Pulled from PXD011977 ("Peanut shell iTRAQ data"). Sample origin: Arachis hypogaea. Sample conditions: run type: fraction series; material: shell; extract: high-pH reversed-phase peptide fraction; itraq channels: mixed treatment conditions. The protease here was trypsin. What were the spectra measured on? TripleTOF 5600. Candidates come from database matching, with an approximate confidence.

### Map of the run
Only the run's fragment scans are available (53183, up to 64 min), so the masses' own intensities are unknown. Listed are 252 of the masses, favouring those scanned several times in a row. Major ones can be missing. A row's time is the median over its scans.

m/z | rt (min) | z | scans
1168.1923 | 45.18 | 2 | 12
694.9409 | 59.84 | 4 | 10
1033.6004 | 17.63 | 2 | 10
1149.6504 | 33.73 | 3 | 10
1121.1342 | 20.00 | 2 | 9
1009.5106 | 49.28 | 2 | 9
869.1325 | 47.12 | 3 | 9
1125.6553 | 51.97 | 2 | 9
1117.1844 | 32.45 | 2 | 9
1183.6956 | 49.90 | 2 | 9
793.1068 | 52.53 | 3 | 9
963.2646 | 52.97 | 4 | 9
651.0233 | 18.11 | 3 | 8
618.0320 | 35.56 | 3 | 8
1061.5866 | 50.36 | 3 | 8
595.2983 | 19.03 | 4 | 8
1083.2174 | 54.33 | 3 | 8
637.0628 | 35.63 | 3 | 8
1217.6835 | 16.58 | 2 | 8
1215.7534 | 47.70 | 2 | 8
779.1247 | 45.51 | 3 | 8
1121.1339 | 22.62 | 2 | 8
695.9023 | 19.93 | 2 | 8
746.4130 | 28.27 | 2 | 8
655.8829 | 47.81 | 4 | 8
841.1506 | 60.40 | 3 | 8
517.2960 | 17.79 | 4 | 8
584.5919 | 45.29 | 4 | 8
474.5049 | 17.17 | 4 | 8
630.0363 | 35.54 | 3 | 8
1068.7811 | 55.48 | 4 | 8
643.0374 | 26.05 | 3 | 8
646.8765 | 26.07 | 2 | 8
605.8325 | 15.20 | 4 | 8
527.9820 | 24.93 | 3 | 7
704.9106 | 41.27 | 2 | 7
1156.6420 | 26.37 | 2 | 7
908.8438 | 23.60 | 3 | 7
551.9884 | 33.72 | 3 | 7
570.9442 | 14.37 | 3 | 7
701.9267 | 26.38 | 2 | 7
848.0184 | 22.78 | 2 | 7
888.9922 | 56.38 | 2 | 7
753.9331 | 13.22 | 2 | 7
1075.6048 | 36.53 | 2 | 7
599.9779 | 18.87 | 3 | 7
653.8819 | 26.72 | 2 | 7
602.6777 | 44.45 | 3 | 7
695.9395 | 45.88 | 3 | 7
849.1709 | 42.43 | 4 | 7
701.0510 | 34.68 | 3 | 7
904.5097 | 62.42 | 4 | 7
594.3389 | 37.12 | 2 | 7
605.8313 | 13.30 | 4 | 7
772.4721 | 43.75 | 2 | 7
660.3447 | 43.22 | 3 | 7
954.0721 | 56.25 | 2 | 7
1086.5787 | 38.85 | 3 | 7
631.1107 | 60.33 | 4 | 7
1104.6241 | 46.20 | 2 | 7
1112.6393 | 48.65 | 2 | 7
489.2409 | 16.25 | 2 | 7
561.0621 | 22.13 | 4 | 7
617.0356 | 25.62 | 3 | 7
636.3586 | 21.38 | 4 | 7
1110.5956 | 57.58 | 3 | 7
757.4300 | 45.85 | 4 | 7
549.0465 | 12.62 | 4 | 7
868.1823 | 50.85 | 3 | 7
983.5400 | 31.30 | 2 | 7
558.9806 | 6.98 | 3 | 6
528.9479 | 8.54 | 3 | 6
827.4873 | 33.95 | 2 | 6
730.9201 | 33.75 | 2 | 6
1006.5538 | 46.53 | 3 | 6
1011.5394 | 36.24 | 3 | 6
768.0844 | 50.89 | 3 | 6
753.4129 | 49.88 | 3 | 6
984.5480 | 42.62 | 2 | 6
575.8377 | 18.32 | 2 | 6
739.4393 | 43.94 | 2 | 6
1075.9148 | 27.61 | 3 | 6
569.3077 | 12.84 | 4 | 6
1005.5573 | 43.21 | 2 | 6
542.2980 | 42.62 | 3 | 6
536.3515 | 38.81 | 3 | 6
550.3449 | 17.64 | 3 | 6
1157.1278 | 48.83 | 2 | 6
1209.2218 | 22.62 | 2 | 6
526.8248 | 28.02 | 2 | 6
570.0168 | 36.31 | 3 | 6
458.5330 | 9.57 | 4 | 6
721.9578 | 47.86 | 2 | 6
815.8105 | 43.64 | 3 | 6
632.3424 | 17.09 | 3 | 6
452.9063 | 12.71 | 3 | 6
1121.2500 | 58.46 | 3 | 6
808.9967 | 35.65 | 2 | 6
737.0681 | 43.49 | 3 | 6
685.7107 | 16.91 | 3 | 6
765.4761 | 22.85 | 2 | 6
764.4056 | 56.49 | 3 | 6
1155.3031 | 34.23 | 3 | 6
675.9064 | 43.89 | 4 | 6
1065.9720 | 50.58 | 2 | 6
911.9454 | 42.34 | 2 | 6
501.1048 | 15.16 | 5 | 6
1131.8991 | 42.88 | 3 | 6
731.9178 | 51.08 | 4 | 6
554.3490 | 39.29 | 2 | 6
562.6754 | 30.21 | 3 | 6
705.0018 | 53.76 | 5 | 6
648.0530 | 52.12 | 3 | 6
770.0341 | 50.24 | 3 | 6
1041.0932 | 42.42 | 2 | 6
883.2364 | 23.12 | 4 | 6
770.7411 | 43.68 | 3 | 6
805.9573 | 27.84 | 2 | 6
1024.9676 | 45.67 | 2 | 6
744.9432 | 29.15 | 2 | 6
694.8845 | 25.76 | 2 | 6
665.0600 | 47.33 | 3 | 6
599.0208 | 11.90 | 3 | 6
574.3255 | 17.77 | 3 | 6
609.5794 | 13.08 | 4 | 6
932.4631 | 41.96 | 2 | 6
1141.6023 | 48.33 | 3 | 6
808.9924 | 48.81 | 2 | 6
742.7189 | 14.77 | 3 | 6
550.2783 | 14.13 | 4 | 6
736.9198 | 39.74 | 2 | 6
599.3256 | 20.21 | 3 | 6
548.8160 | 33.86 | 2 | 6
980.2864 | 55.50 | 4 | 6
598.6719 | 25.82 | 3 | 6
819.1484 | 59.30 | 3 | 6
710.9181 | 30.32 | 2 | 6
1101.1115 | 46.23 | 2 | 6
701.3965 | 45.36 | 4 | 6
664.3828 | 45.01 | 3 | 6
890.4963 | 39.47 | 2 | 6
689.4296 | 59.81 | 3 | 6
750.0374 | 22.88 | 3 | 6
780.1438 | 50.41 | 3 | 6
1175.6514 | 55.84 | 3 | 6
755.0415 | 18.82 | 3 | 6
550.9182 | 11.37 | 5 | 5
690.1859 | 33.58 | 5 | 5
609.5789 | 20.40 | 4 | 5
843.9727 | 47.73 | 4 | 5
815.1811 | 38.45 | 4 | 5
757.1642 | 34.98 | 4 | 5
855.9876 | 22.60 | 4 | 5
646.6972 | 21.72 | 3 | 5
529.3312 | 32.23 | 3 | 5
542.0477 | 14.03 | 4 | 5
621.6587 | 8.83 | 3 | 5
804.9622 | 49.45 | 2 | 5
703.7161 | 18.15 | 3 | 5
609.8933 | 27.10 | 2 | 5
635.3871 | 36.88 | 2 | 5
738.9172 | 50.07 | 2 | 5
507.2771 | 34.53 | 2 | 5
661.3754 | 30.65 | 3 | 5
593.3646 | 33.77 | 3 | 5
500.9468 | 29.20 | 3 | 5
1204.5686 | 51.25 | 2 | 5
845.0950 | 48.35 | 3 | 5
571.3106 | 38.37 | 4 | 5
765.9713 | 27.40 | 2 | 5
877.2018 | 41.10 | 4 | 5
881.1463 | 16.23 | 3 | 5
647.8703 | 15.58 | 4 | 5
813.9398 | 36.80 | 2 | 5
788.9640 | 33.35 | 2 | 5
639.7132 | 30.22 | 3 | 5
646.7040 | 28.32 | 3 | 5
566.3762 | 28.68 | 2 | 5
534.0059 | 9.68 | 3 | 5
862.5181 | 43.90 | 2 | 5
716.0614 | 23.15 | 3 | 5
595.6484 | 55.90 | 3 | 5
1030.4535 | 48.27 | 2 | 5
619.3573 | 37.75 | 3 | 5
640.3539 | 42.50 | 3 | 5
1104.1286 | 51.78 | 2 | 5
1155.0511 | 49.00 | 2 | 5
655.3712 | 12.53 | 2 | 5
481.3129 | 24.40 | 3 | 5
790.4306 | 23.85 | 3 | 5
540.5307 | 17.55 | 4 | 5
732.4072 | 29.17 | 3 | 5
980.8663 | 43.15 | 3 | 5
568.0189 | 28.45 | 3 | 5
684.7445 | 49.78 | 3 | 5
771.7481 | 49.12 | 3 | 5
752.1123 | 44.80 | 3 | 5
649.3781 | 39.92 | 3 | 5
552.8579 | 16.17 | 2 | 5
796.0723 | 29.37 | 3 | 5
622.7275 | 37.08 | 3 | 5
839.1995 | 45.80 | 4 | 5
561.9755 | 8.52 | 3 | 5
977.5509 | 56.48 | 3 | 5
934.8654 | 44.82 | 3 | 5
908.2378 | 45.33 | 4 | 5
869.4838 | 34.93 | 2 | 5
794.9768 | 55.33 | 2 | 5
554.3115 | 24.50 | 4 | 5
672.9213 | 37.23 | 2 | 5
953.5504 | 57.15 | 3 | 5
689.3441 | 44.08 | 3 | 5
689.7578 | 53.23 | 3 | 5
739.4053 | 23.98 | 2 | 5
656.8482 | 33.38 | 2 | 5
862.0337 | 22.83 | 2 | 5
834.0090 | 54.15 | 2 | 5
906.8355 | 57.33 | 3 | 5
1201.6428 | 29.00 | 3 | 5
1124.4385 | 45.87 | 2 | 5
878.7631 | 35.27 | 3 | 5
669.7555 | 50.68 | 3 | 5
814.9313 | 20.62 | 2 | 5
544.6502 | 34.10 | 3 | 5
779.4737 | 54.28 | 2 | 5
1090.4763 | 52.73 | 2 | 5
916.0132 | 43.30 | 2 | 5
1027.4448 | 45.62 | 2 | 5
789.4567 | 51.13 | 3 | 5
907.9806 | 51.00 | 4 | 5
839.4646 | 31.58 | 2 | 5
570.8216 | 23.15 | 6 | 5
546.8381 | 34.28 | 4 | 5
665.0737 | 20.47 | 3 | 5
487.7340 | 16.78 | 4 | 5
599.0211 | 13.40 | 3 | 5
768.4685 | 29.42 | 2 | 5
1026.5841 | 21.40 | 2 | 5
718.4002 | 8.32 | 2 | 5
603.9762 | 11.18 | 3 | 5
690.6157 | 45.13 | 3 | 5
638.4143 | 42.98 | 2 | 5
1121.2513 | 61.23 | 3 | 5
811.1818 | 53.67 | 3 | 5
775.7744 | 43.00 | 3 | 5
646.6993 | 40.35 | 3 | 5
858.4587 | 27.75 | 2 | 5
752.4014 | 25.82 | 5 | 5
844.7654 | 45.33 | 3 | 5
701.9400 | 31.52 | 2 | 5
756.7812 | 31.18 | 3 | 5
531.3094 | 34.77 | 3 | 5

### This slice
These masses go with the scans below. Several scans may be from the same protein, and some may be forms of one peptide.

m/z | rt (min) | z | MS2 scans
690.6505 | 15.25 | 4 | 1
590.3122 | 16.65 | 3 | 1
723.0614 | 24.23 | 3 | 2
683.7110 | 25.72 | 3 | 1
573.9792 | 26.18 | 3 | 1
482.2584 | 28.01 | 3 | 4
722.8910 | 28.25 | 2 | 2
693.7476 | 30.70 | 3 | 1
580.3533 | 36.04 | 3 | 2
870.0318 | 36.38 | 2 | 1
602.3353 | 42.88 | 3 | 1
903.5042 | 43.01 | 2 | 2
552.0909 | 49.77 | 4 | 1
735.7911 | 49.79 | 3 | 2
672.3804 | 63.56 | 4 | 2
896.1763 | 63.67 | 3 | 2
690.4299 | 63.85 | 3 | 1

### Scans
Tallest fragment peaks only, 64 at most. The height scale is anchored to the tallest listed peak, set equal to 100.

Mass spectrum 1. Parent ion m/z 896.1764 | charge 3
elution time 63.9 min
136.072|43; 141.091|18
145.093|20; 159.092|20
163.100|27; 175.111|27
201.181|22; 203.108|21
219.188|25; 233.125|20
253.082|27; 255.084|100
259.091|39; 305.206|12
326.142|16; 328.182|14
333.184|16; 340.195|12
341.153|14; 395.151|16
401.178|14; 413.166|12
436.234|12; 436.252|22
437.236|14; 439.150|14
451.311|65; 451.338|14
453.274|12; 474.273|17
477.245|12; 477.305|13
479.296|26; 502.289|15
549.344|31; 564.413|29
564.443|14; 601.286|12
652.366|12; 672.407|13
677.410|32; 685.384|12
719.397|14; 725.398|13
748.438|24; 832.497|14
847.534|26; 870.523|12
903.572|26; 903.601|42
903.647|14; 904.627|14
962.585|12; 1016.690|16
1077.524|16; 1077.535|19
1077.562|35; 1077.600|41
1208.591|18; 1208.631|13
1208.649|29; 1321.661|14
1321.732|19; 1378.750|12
Peak identities: {"451.311": "y1", "564.413": "y2", "903.572": "y5", "436.252": "b1", "549.344": "b2", "748.438": "b4", "1077.562": "b7", "1208.591": "b8", "1321.661": "b9"}
Candidate: (+304.21)-MIQAVDDMLGYEIPELLK(+304.21) (confidence 99%)
From: EH domain-containing protein (Ahy_B04g069526, A0A444ZCV3)

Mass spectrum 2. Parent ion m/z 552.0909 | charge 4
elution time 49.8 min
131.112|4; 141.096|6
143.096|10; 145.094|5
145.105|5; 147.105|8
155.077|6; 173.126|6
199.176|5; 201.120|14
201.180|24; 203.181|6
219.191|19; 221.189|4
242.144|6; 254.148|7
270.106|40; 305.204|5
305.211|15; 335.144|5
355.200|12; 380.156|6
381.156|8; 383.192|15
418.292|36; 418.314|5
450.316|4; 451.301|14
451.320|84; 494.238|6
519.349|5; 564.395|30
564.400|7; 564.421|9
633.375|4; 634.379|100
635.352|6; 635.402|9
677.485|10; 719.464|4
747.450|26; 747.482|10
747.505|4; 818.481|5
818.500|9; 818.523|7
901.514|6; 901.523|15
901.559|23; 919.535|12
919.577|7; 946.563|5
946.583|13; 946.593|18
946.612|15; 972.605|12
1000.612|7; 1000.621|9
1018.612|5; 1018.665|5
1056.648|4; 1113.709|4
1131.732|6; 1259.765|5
Peak identities: {"451.320": "y1", "564.400": "y2", "677.485": "y3", "946.583": "y6", "418.292": "b1", "519.349": "b2", "634.379": "b3", "747.450": "b4", "818.500": "b5", "919.535": "b6", "1018.612": "b7", "1259.765": "b9", "1056.648": "y7-H2O", "635.402": "y9-NH3 2+", "901.523": "b6-H2O", "1000.612": "b7-H2O", "719.464": "a4", "383.192": "int. PGDI", "305.211": "intact tag"}
Candidate: (+304.21)-ITDIATVLQPGDILK(+304.21) (confidence 99%)
From: Small ribosomal subunit protein bS1c (Ahy_B02g060297, A0A445AI74)

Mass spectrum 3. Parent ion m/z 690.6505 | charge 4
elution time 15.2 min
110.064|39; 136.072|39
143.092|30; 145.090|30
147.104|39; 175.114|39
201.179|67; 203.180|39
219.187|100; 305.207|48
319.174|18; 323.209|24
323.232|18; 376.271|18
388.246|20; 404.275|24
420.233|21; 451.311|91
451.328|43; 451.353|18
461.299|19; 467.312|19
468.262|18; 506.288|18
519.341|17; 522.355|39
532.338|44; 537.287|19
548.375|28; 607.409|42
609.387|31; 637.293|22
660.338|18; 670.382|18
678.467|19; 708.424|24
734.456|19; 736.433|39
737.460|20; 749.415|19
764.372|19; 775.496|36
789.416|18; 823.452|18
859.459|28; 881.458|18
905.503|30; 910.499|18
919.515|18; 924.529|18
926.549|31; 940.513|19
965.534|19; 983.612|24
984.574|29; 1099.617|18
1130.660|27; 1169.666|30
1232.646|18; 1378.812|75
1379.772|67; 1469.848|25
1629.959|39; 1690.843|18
Peak identities: {"451.311": "y1", "607.409": "y3", "775.496": "y5", "388.246": "y5 2+", "1130.660": "y9", "532.338": "b2", "736.433": "b4", "823.452": "b5", "1629.959": "b10", "940.513": "b13-H2O 2+"}
Candidate: (+304.21)-LNFGSTTTAK(+304.21)PGNSPAGVK(+304.21) (confidence 80%)
From: Serine/threonine-protein phosphatase (Ahy_B06g081309, A0A444YKP1), if the peptide is right

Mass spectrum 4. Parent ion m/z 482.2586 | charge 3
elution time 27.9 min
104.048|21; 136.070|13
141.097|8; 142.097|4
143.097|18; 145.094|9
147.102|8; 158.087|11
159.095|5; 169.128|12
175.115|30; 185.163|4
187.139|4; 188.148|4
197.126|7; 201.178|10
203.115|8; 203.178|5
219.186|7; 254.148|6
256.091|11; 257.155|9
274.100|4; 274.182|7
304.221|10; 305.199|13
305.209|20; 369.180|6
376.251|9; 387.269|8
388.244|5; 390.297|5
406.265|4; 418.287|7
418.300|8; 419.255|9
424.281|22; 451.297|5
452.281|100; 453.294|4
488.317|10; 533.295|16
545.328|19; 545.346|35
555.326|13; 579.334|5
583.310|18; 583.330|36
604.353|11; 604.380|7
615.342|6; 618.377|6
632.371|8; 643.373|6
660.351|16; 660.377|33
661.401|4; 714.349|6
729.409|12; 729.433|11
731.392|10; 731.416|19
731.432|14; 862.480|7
Peak identities: {"274.182": "y2", "387.269": "y3", "488.317": "y4", "545.346": "y5", "660.377": "y6", "731.416": "y7", "452.281": "b1", "583.330": "b2", "714.349": "b3", "424.281": "a1", "555.326": "a2"}
Candidate: (+304.21)-FMMAN(+0.98)GTLVR (confidence 99%)
From: Guanosine nucleotide diphosphate dissociation inhibitor (Ahy_A03g010704, A0A445DN92)

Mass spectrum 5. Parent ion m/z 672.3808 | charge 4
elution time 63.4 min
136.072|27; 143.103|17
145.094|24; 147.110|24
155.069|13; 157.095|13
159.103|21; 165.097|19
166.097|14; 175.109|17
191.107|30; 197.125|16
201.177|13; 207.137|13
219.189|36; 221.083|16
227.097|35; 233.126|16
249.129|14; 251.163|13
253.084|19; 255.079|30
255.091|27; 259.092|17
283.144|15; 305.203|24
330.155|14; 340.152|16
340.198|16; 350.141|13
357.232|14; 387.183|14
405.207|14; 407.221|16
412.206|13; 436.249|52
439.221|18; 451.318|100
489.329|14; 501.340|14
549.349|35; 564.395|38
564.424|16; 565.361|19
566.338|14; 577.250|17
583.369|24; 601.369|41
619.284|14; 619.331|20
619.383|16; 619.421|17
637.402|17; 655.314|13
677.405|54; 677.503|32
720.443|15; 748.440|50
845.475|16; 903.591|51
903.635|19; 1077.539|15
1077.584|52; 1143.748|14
Same neutral mass as scan 1, in a different charge state and at about the same time. Shared peaks include scan 1's b1, b4, b7, y1 and y5.
Peak identities: {"451.318": "y1", "564.395": "y2", "903.591": "y5", "436.249": "b1", "677.405": "b3", "748.440": "b4", "1077.539": "b7"}
Candidate: (+304.21)-MIQAVDDMLGYEIPELLK(+304.21) (confidence 90%)
From: EH domain-containing protein (Ahy_B04g069526, A0A444ZCV3)

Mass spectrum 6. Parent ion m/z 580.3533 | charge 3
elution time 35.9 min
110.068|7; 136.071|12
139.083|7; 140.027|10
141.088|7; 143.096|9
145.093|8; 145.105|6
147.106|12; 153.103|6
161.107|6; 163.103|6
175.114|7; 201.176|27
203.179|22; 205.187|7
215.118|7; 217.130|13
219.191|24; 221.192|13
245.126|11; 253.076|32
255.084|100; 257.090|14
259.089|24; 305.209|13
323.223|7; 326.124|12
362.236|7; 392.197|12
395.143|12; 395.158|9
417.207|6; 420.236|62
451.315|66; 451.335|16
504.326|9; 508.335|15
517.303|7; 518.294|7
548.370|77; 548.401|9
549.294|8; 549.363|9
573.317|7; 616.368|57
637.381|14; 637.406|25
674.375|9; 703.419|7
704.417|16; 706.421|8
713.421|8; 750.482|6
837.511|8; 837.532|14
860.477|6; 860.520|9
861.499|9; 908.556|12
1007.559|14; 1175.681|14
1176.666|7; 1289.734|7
Peak identities: {"451.315": "y1", "548.370": "y2", "420.236": "b1", "517.303": "b2", "616.368": "b3", "713.421": "b4", "860.477": "b5", "1007.559": "b6", "392.197": "int. PFF"}
Candidate: (+304.21)-DPVPFFLAPK(+304.21) (confidence 99%)
From: pyruvate decarboxylase (Ahy_A10g051169, A0A445BBS5)

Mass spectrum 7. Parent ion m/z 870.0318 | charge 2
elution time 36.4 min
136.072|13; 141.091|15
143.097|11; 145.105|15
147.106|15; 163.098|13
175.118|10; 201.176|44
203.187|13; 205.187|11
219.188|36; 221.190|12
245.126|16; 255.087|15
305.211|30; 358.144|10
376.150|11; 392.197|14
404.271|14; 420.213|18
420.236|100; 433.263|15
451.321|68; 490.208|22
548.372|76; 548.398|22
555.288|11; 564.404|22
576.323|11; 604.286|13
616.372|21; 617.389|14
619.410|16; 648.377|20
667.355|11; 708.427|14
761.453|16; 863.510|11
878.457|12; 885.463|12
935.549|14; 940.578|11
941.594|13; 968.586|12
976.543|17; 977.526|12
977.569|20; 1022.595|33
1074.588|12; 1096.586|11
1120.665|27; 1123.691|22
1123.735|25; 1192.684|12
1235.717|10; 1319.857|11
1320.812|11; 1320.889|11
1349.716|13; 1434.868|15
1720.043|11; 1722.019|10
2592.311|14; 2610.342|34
The same neutral mass as scan 6, in a different charge state. The peaks in common include that scan's b1, b3, y1 and y2.
Peak identities: {"451.321": "y1", "548.372": "y2", "619.410": "y3", "1123.691": "y7", "420.236": "b1", "616.372": "b3", "392.197": "int. PFF", "576.323": "int. PFFLA"}
Candidate: (+304.21)-DPVPFFLAPK(+304.21) (confidence 98%)
From: pyruvate decarboxylase (Ahy_A10g051169, A0A445BBS5)

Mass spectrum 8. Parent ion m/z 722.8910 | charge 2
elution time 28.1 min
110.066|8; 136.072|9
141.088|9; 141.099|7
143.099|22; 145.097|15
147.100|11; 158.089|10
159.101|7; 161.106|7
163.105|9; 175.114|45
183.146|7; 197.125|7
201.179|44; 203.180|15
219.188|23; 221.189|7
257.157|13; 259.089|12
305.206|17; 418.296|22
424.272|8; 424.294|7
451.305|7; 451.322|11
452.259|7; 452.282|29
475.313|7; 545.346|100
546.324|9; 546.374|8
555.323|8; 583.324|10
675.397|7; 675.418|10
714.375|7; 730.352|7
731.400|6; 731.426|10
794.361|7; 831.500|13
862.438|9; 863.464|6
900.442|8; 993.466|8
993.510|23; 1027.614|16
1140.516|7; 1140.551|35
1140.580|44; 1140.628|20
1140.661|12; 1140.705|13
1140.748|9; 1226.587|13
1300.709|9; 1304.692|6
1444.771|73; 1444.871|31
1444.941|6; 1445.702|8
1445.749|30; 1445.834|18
Peak identities: {"545.346": "y5", "731.400": "y7", "862.438": "y8", "993.466": "y9", "452.282": "b1", "583.324": "b2", "714.375": "b3", "900.442": "b5", "257.157": "y2-NH3", "424.294": "a1", "555.323": "a2", "1444.771": "prec"}
Candidate: (+304.21)-FMMAN(+0.98)GTLVR (confidence 35%)
From: Guanosine nucleotide diphosphate dissociation inhibitor (Ahy_A03g010704, A0A445DN92), if the peptide is right

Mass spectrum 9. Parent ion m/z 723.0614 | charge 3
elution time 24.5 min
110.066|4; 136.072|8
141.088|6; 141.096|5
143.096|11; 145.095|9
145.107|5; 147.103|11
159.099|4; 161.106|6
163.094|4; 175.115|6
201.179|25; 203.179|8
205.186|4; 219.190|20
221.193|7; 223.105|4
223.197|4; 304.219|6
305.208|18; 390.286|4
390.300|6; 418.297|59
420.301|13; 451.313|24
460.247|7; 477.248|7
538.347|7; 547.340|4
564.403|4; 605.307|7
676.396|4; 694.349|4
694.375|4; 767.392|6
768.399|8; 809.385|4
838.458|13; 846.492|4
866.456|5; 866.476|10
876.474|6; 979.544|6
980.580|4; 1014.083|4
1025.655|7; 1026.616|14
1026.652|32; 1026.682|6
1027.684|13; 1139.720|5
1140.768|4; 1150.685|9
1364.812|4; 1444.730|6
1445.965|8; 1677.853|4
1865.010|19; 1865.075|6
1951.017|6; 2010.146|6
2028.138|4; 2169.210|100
Peak identities: no ion series assigned
Candidate: no peptide assigned

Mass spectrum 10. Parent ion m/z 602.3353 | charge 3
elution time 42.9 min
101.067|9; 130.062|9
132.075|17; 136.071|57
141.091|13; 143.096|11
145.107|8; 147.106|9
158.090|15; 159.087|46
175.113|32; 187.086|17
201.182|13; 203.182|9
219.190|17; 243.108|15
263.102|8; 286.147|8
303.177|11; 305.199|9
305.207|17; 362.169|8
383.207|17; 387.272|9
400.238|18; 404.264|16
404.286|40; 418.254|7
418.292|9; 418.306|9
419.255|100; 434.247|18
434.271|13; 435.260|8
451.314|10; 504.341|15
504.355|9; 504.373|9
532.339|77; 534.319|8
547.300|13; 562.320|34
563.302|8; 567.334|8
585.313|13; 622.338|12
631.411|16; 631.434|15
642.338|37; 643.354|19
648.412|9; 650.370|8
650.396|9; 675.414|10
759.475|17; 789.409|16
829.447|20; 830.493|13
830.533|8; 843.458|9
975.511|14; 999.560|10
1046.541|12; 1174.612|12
Peak identities: {"303.177": "y2", "547.300": "y4", "789.409": "y6", "419.255": "b1", "532.339": "b2", "631.411": "b3", "759.475": "b4", "830.493": "b5", "158.090": "y1-NH3", "286.147": "y2-NH3", "999.560": "b6-NH3", "504.341": "a2"}
Candidate: (+304.21)-NLVQAWNQMLQR (confidence 99%)
From: Uncharacterized protein (Ahy_A06g027244, A0A445CN13)

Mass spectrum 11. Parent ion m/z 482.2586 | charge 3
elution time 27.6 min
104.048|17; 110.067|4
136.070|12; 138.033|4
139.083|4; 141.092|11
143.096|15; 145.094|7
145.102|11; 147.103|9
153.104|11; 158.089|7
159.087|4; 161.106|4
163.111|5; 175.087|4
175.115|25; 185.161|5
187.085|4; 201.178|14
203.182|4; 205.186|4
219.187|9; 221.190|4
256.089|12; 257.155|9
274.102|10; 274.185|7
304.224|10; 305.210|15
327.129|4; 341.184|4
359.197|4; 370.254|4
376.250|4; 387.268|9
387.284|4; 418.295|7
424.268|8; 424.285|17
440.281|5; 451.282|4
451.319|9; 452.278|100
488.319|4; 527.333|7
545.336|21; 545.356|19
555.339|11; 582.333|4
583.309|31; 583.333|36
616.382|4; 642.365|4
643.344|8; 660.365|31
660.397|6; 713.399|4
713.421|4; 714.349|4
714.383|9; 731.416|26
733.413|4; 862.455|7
Same precursor as scan 4 and at about the same time. Shared peaks include that scan's b2, b3, y2, y3, y4, y5, y6 and y7.
Peak identities: {"175.115": "y1", "274.185": "y2", "387.268": "y3", "488.319": "y4", "545.336": "y5", "660.365": "y6", "731.416": "y7", "862.455": "y8", "452.278": "b1", "583.333": "b2", "714.349": "b3", "158.089": "y1-NH3", "257.155": "y2-NH3", "527.333": "y5-H2O", "642.365": "y6-H2O", "643.344": "y6-NH3", "713.399": "y7-H2O", "714.383": "y7-NH3", "424.285": "a1", "256.089": "int. N(+0.98)GT-H2O", "274.102": "int. N(+0.98)GT", "305.210": "intact tag"}
Candidate: (+304.21)-FMMAN(+0.98)GTLVR (confidence 99%)
From: Guanosine nucleotide diphosphate dissociation inhibitor (Ahy_A03g010704, A0A445DN92)

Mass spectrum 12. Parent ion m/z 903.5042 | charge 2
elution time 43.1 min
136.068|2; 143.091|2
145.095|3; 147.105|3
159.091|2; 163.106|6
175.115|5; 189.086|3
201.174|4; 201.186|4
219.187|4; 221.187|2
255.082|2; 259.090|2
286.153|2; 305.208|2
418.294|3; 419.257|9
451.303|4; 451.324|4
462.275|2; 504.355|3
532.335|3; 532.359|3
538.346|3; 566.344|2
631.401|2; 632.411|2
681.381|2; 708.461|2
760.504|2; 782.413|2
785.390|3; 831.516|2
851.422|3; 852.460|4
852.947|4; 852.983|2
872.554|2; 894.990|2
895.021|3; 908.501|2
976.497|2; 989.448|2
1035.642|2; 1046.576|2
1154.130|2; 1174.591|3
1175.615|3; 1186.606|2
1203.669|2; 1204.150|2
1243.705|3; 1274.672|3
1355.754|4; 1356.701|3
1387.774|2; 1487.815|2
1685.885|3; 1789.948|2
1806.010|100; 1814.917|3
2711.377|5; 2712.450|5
Peak identities: {"1174.591": "y9", "419.257": "b1", "532.335": "b2", "631.401": "b3", "286.153": "y2-NH3", "504.355": "a2", "159.091": "imm W"}
Candidate: (+304.21)-NLVQAWNQMLQR at M+1 (confidence 30%); or (+304.21)-NNEARSARELWR (confidence 10%)
More than one peptide fits the precursor and some of the fragments.
From: Uncharacterized protein (Ahy_A06g027244, A0A445CN13), if the peptide is right

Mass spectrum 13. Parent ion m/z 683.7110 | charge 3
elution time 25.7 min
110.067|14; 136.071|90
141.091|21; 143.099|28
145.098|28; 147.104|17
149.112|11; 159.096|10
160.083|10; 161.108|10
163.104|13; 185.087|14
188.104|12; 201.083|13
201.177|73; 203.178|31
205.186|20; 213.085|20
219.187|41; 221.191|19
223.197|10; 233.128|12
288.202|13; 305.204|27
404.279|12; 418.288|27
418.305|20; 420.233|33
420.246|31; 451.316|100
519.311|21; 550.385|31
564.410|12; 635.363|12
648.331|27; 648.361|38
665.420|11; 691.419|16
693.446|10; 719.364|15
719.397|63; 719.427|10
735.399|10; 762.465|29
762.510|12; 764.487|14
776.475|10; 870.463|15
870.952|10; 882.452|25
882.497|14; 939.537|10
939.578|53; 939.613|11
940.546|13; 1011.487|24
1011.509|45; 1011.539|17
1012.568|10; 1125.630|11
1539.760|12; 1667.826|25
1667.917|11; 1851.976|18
Peak identities: {"451.316": "y1", "550.385": "y2", "665.420": "y3", "762.465": "y4", "420.246": "b1", "519.311": "b2", "648.361": "b3", "719.397": "b4", "882.452": "b5", "1011.487": "b6"}
Candidate: (+304.21)-DVEAYELYPDVK(+304.21) (confidence 99%)
From: NmrA-like domain-containing protein (Ahy_Scaffold1g106741, A0A444WRT8)

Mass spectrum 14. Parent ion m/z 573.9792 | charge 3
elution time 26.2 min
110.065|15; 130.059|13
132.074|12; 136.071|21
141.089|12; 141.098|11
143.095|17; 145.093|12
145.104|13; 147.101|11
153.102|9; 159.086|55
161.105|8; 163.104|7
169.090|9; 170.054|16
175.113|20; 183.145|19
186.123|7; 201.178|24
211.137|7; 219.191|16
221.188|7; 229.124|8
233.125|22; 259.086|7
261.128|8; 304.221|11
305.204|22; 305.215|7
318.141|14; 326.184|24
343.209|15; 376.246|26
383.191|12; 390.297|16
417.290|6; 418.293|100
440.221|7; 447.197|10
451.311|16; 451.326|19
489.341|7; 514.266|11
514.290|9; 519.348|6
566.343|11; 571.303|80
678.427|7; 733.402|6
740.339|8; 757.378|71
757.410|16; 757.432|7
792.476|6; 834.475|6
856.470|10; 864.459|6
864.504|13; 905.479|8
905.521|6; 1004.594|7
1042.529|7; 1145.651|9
Peak identities: {"343.209": "y3", "514.266": "y5", "571.303": "y6", "757.378": "y7", "418.293": "b1", "326.184": "y3-NH3", "440.221": "y4-NH3", "740.339": "y7-NH3", "390.297": "a1", "305.215": "intact tag"}
Candidate: (+304.21)-IPYGEVWGGNPAR (confidence 90%)
From: Uncharacterized protein (Ahy_B05g079303, A0A444Z9J1)

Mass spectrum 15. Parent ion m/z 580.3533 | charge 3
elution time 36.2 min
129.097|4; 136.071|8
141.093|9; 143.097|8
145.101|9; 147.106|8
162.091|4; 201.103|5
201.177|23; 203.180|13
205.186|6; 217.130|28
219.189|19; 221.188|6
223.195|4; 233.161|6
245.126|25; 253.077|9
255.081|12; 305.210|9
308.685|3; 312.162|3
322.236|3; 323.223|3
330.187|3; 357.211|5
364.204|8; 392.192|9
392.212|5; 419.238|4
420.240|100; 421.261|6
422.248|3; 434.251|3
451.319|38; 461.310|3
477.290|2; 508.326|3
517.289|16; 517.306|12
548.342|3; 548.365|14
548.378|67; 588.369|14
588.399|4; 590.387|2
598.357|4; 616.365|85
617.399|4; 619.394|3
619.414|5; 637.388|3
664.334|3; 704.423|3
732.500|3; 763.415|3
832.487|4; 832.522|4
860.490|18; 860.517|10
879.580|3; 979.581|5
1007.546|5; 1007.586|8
Same precursor as scan 6 and at about the same time. Recurring here: scan 6's b1, b3, b5, b6, y1 and y2.
Peak identities: {"451.319": "y1", "548.365": "y2", "619.414": "y3", "732.500": "y4", "420.240": "b1", "517.289": "b2", "616.365": "b3", "860.490": "b5", "1007.546": "b6", "598.357": "b3-H2O", "588.369": "a3", "832.487": "a5"}
Candidate: (+304.21)-DPVPFFLAPK(+304.21) (confidence 99%)
From: pyruvate decarboxylase (Ahy_A10g051169, A0A445BBS5)

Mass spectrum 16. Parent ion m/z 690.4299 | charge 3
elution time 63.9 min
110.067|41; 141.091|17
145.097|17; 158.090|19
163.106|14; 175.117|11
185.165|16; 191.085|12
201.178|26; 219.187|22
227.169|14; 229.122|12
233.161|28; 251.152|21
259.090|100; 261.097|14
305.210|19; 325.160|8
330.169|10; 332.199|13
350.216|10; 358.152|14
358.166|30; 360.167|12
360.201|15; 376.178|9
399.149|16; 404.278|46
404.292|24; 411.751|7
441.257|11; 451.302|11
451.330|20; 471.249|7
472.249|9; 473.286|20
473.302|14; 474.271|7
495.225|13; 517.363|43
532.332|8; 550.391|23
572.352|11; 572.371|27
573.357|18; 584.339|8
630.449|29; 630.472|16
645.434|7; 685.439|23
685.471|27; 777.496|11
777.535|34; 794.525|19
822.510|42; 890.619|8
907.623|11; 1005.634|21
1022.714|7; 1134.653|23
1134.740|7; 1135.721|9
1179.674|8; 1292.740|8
Peak identities: {"175.117": "y1", "360.201": "y4", "473.286": "y5", "572.352": "y6", "685.439": "y7", "822.510": "y8", "411.751": "y8 2+", "1292.740": "y12", "404.278": "b1", "517.363": "b2", "630.449": "b3", "890.619": "b5", "1005.634": "b6", "1134.653": "b7", "158.090": "y1-NH3", "471.249": "int. IDEI", "495.225": "int. DEIH"}
Candidate: (+304.21)-VILFIDEIHLVLGAGR (confidence 99%)
From: Chaperone protein ClpB1 (Ahy_A01g000191, A0A445EJN5)

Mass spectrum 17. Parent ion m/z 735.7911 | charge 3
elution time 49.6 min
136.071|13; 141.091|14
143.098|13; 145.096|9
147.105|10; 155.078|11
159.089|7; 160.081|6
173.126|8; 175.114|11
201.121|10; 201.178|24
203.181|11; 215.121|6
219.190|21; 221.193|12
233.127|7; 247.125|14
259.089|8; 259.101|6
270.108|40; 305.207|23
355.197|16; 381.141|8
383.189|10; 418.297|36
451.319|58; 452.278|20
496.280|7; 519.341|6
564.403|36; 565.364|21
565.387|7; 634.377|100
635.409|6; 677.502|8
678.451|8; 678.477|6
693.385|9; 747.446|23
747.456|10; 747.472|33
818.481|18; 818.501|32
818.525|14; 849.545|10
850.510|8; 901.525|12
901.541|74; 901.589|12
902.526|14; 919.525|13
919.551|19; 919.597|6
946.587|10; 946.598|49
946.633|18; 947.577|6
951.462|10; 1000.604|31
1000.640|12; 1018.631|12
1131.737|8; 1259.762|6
Same neutral mass as scan 2, at another charge and at about the same time. Shared peaks include scan 2's b3, b4, b5, b6, b9, y1, y2 and y6.
Peak identities: {"451.319": "y1", "564.403": "y2", "849.545": "y5", "946.587": "y6", "418.297": "b1", "519.341": "b2", "634.377": "b3", "747.456": "b4", "818.501": "b5", "919.551": "b6", "1259.762": "b9", "901.525": "b6-H2O", "1000.604": "b7-H2O", "270.108": "int. PGD", "496.280": "int. PGDIL", "902.526": "b6-H2O M+1"}
Candidate: (+304.21)-ITDIATVLQPGDILK(+304.21) (confidence 99%)
From: Small ribosomal subunit protein bS1c (Ahy_B02g060297, A0A445AI74)

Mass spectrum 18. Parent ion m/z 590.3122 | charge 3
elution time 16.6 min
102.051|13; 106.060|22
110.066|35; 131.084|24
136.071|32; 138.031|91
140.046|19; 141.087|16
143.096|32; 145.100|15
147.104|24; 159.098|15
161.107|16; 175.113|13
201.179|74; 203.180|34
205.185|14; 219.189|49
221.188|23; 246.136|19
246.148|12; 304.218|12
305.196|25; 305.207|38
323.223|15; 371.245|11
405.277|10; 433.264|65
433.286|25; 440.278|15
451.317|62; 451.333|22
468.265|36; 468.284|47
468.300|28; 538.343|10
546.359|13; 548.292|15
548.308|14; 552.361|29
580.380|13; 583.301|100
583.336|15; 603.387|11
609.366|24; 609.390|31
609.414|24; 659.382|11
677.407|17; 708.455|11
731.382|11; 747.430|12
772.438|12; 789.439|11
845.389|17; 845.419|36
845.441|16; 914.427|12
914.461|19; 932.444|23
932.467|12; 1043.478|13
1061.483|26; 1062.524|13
Peak identities: {"451.317": "y1", "552.361": "y2", "609.390": "y3", "305.196": "y3 2+", "708.455": "y4", "468.284": "b1", "583.301": "b2", "845.389": "b4", "932.444": "b5", "1061.483": "b6", "914.427": "b5-H2O", "1043.478": "b6-H2O", "440.278": "a1"}
Candidate: (+304.21)-YDFDSEVGTK(+304.21) (confidence 99%)
From: Small ribosomal subunit protein bS1c (Ahy_B02g060297, A0A445AI74)

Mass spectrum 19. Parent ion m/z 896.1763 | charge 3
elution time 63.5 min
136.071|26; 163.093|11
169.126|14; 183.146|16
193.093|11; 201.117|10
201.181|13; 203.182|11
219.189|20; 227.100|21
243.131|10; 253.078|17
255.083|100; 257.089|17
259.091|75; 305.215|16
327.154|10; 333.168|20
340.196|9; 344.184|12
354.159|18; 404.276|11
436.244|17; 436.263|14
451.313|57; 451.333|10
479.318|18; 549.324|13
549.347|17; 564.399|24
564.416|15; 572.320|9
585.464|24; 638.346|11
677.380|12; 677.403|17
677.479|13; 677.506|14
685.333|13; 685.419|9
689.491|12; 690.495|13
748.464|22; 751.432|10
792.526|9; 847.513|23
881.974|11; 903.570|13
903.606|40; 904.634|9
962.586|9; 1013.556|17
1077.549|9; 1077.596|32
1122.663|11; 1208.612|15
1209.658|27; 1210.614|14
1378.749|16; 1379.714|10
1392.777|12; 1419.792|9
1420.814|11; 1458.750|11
The same precursor as scan 1 and at about the same time. Recurring here: scan 1's b2, b7, b8, y1, y2 and y5.
Peak identities: {"451.313": "y1", "564.399": "y2", "677.479": "y3", "903.570": "y5", "549.347": "b2", "677.403": "b3", "847.513": "b5", "1077.549": "b7", "1208.612": "b8"}
Candidate: (+304.21)-MIQAVDDMLGYEIPELLK(+304.21) (confidence 99%)
From: EH domain-containing protein (Ahy_B04g069526, A0A444ZCV3)

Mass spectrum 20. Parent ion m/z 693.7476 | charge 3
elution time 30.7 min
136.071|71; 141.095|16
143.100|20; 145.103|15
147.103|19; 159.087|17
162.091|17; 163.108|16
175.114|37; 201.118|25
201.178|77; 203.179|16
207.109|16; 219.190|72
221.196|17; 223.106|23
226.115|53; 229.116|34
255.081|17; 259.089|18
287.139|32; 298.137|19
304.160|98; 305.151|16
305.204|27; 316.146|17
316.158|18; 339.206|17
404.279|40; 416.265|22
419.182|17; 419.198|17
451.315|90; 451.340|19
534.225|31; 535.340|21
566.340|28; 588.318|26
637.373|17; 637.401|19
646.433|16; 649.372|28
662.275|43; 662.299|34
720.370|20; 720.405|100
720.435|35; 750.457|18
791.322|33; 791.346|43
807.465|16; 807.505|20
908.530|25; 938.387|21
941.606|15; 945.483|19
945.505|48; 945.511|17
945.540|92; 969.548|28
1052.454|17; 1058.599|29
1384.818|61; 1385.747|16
Peak identities: {"451.315": "y1", "566.340": "y2", "637.373": "y3", "908.530": "y6", "404.279": "b1", "649.372": "b4", "720.405": "b5", "945.511": "b7", "1058.599": "b8"}
Candidate: (+304.21)-VMGGAPQLITIGADK(+304.21) (confidence 99%)
From: Uncharacterized protein (Ahy_A06g027244, A0A445CN13)

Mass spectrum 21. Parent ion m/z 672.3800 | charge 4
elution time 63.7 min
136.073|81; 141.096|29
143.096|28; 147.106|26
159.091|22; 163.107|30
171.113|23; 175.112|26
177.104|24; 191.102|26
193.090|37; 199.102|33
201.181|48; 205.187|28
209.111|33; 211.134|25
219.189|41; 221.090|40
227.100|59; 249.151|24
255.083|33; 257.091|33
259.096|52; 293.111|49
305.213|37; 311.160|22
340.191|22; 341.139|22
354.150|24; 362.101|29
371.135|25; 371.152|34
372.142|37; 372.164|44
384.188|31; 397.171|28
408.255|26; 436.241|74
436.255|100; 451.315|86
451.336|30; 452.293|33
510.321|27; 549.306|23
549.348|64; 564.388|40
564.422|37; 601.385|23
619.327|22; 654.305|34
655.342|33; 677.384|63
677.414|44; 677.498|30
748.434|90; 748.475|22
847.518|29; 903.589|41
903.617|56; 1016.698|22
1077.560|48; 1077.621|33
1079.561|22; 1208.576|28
Same precursor as scan 5 and at about the same time. Recurring here: that scan's b1, b4, b7, y1 and y5.
Peak identities: {"451.315": "y1", "677.498": "y3", "903.589": "y5", "452.293": "y5 2+", "436.255": "b1", "677.384": "b3", "748.434": "b4", "847.518": "b5", "1077.560": "b7", "1208.576": "b8", "408.255": "a1", "362.101": "int. DDM", "136.073": "imm Y", "305.213": "intact tag"}
Candidate: (+304.21)-MIQAVDDMLGYEIPELLK(+304.21) (confidence 99%)
From: EH domain-containing protein (Ahy_B04g069526, A0A444ZCV3)

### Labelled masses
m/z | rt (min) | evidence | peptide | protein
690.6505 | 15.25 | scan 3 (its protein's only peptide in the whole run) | (+304.21)-LNFGSTTTAK(+304.21)PGNSPAGVK(+304.21) (uncertain) | Serine/threonine-protein phosphatase (A0A444YKP1), if the peptide is right (rests on one peptide)
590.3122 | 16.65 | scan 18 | (+304.21)-YDFDSEVGTK(+304.21) | Small ribosomal subunit protein bS1c (A0A445AI74)
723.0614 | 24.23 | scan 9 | no label | -
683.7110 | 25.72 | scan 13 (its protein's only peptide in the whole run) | (+304.21)-DVEAYELYPDVK(+304.21) | NmrA-like domain-containing protein (A0A444WRT8) (rests on one peptide)
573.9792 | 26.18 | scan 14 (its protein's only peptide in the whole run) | (+304.21)-IPYGEVWGGNPAR | Uncharacterized protein (A0A444Z9J1) (rests on one peptide)
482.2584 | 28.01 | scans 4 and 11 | (+304.21)-FMMAN(+0.98)GTLVR | Guanosine nucleotide diphosphate dissociation inhibitor (A0A445DN92)
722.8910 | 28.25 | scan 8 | (+304.21)-FMMAN(+0.98)GTLVR (only a guess) | Guanosine nucleotide diphosphate dissociation inhibitor (A0A445DN92), if the peptide is right
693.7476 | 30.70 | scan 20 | (+304.21)-VMGGAPQLITIGADK(+304.21) | Uncharacterized protein (A0A445CN13)
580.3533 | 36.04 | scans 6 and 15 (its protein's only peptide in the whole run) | (+304.21)-DPVPFFLAPK(+304.21) | pyruvate decarboxylase (A0A445BBS5) (rests on one peptide)
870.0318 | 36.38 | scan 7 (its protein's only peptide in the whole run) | (+304.21)-DPVPFFLAPK(+304.21) | pyruvate decarboxylase (A0A445BBS5) (rests on one peptide)
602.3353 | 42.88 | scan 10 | (+304.21)-NLVQAWNQMLQR | Uncharacterized protein (A0A445CN13)
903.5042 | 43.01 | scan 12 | (+304.21)-NLVQAWNQMLQR at M+1 (only a guess) | Uncharacterized protein (A0A445CN13), if the peptide is right
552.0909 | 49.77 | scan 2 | (+304.21)-ITDIATVLQPGDILK(+304.21) | Small ribosomal subunit protein bS1c (A0A445AI74)
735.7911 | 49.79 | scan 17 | (+304.21)-ITDIATVLQPGDILK(+304.21) | Small ribosomal subunit protein bS1c (A0A445AI74)
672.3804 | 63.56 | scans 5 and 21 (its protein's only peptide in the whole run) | (+304.21)-MIQAVDDMLGYEIPELLK(+304.21) | EH domain-containing protein (A0A444ZCV3) (rests on one peptide)
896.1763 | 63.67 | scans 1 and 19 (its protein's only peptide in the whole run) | (+304.21)-MIQAVDDMLGYEIPELLK(+304.21) | EH domain-containing protein (A0A444ZCV3) (rests on one peptide)
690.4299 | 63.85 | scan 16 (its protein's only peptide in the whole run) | (+304.21)-VILFIDEIHLVLGAGR | Chaperone protein ClpB1 (A0A445EJN5) (rests on one peptide)

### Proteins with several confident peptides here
- Scans 2, 17 and 18: 2 peptides of Small ribosomal subunit protein bS1c (Ahy_B02g060297, A0A445AI74). These scans cover residues 88-97 and 296-310 of its 411 residues.
- Scans 10 and 20: 2 peptides of Uncharacterized protein (Ahy_A06g027244, A0A445CN13). These scans cover residues 274-288 and 1129-1140 of its 1353 residues. Scan 12 may belong here too.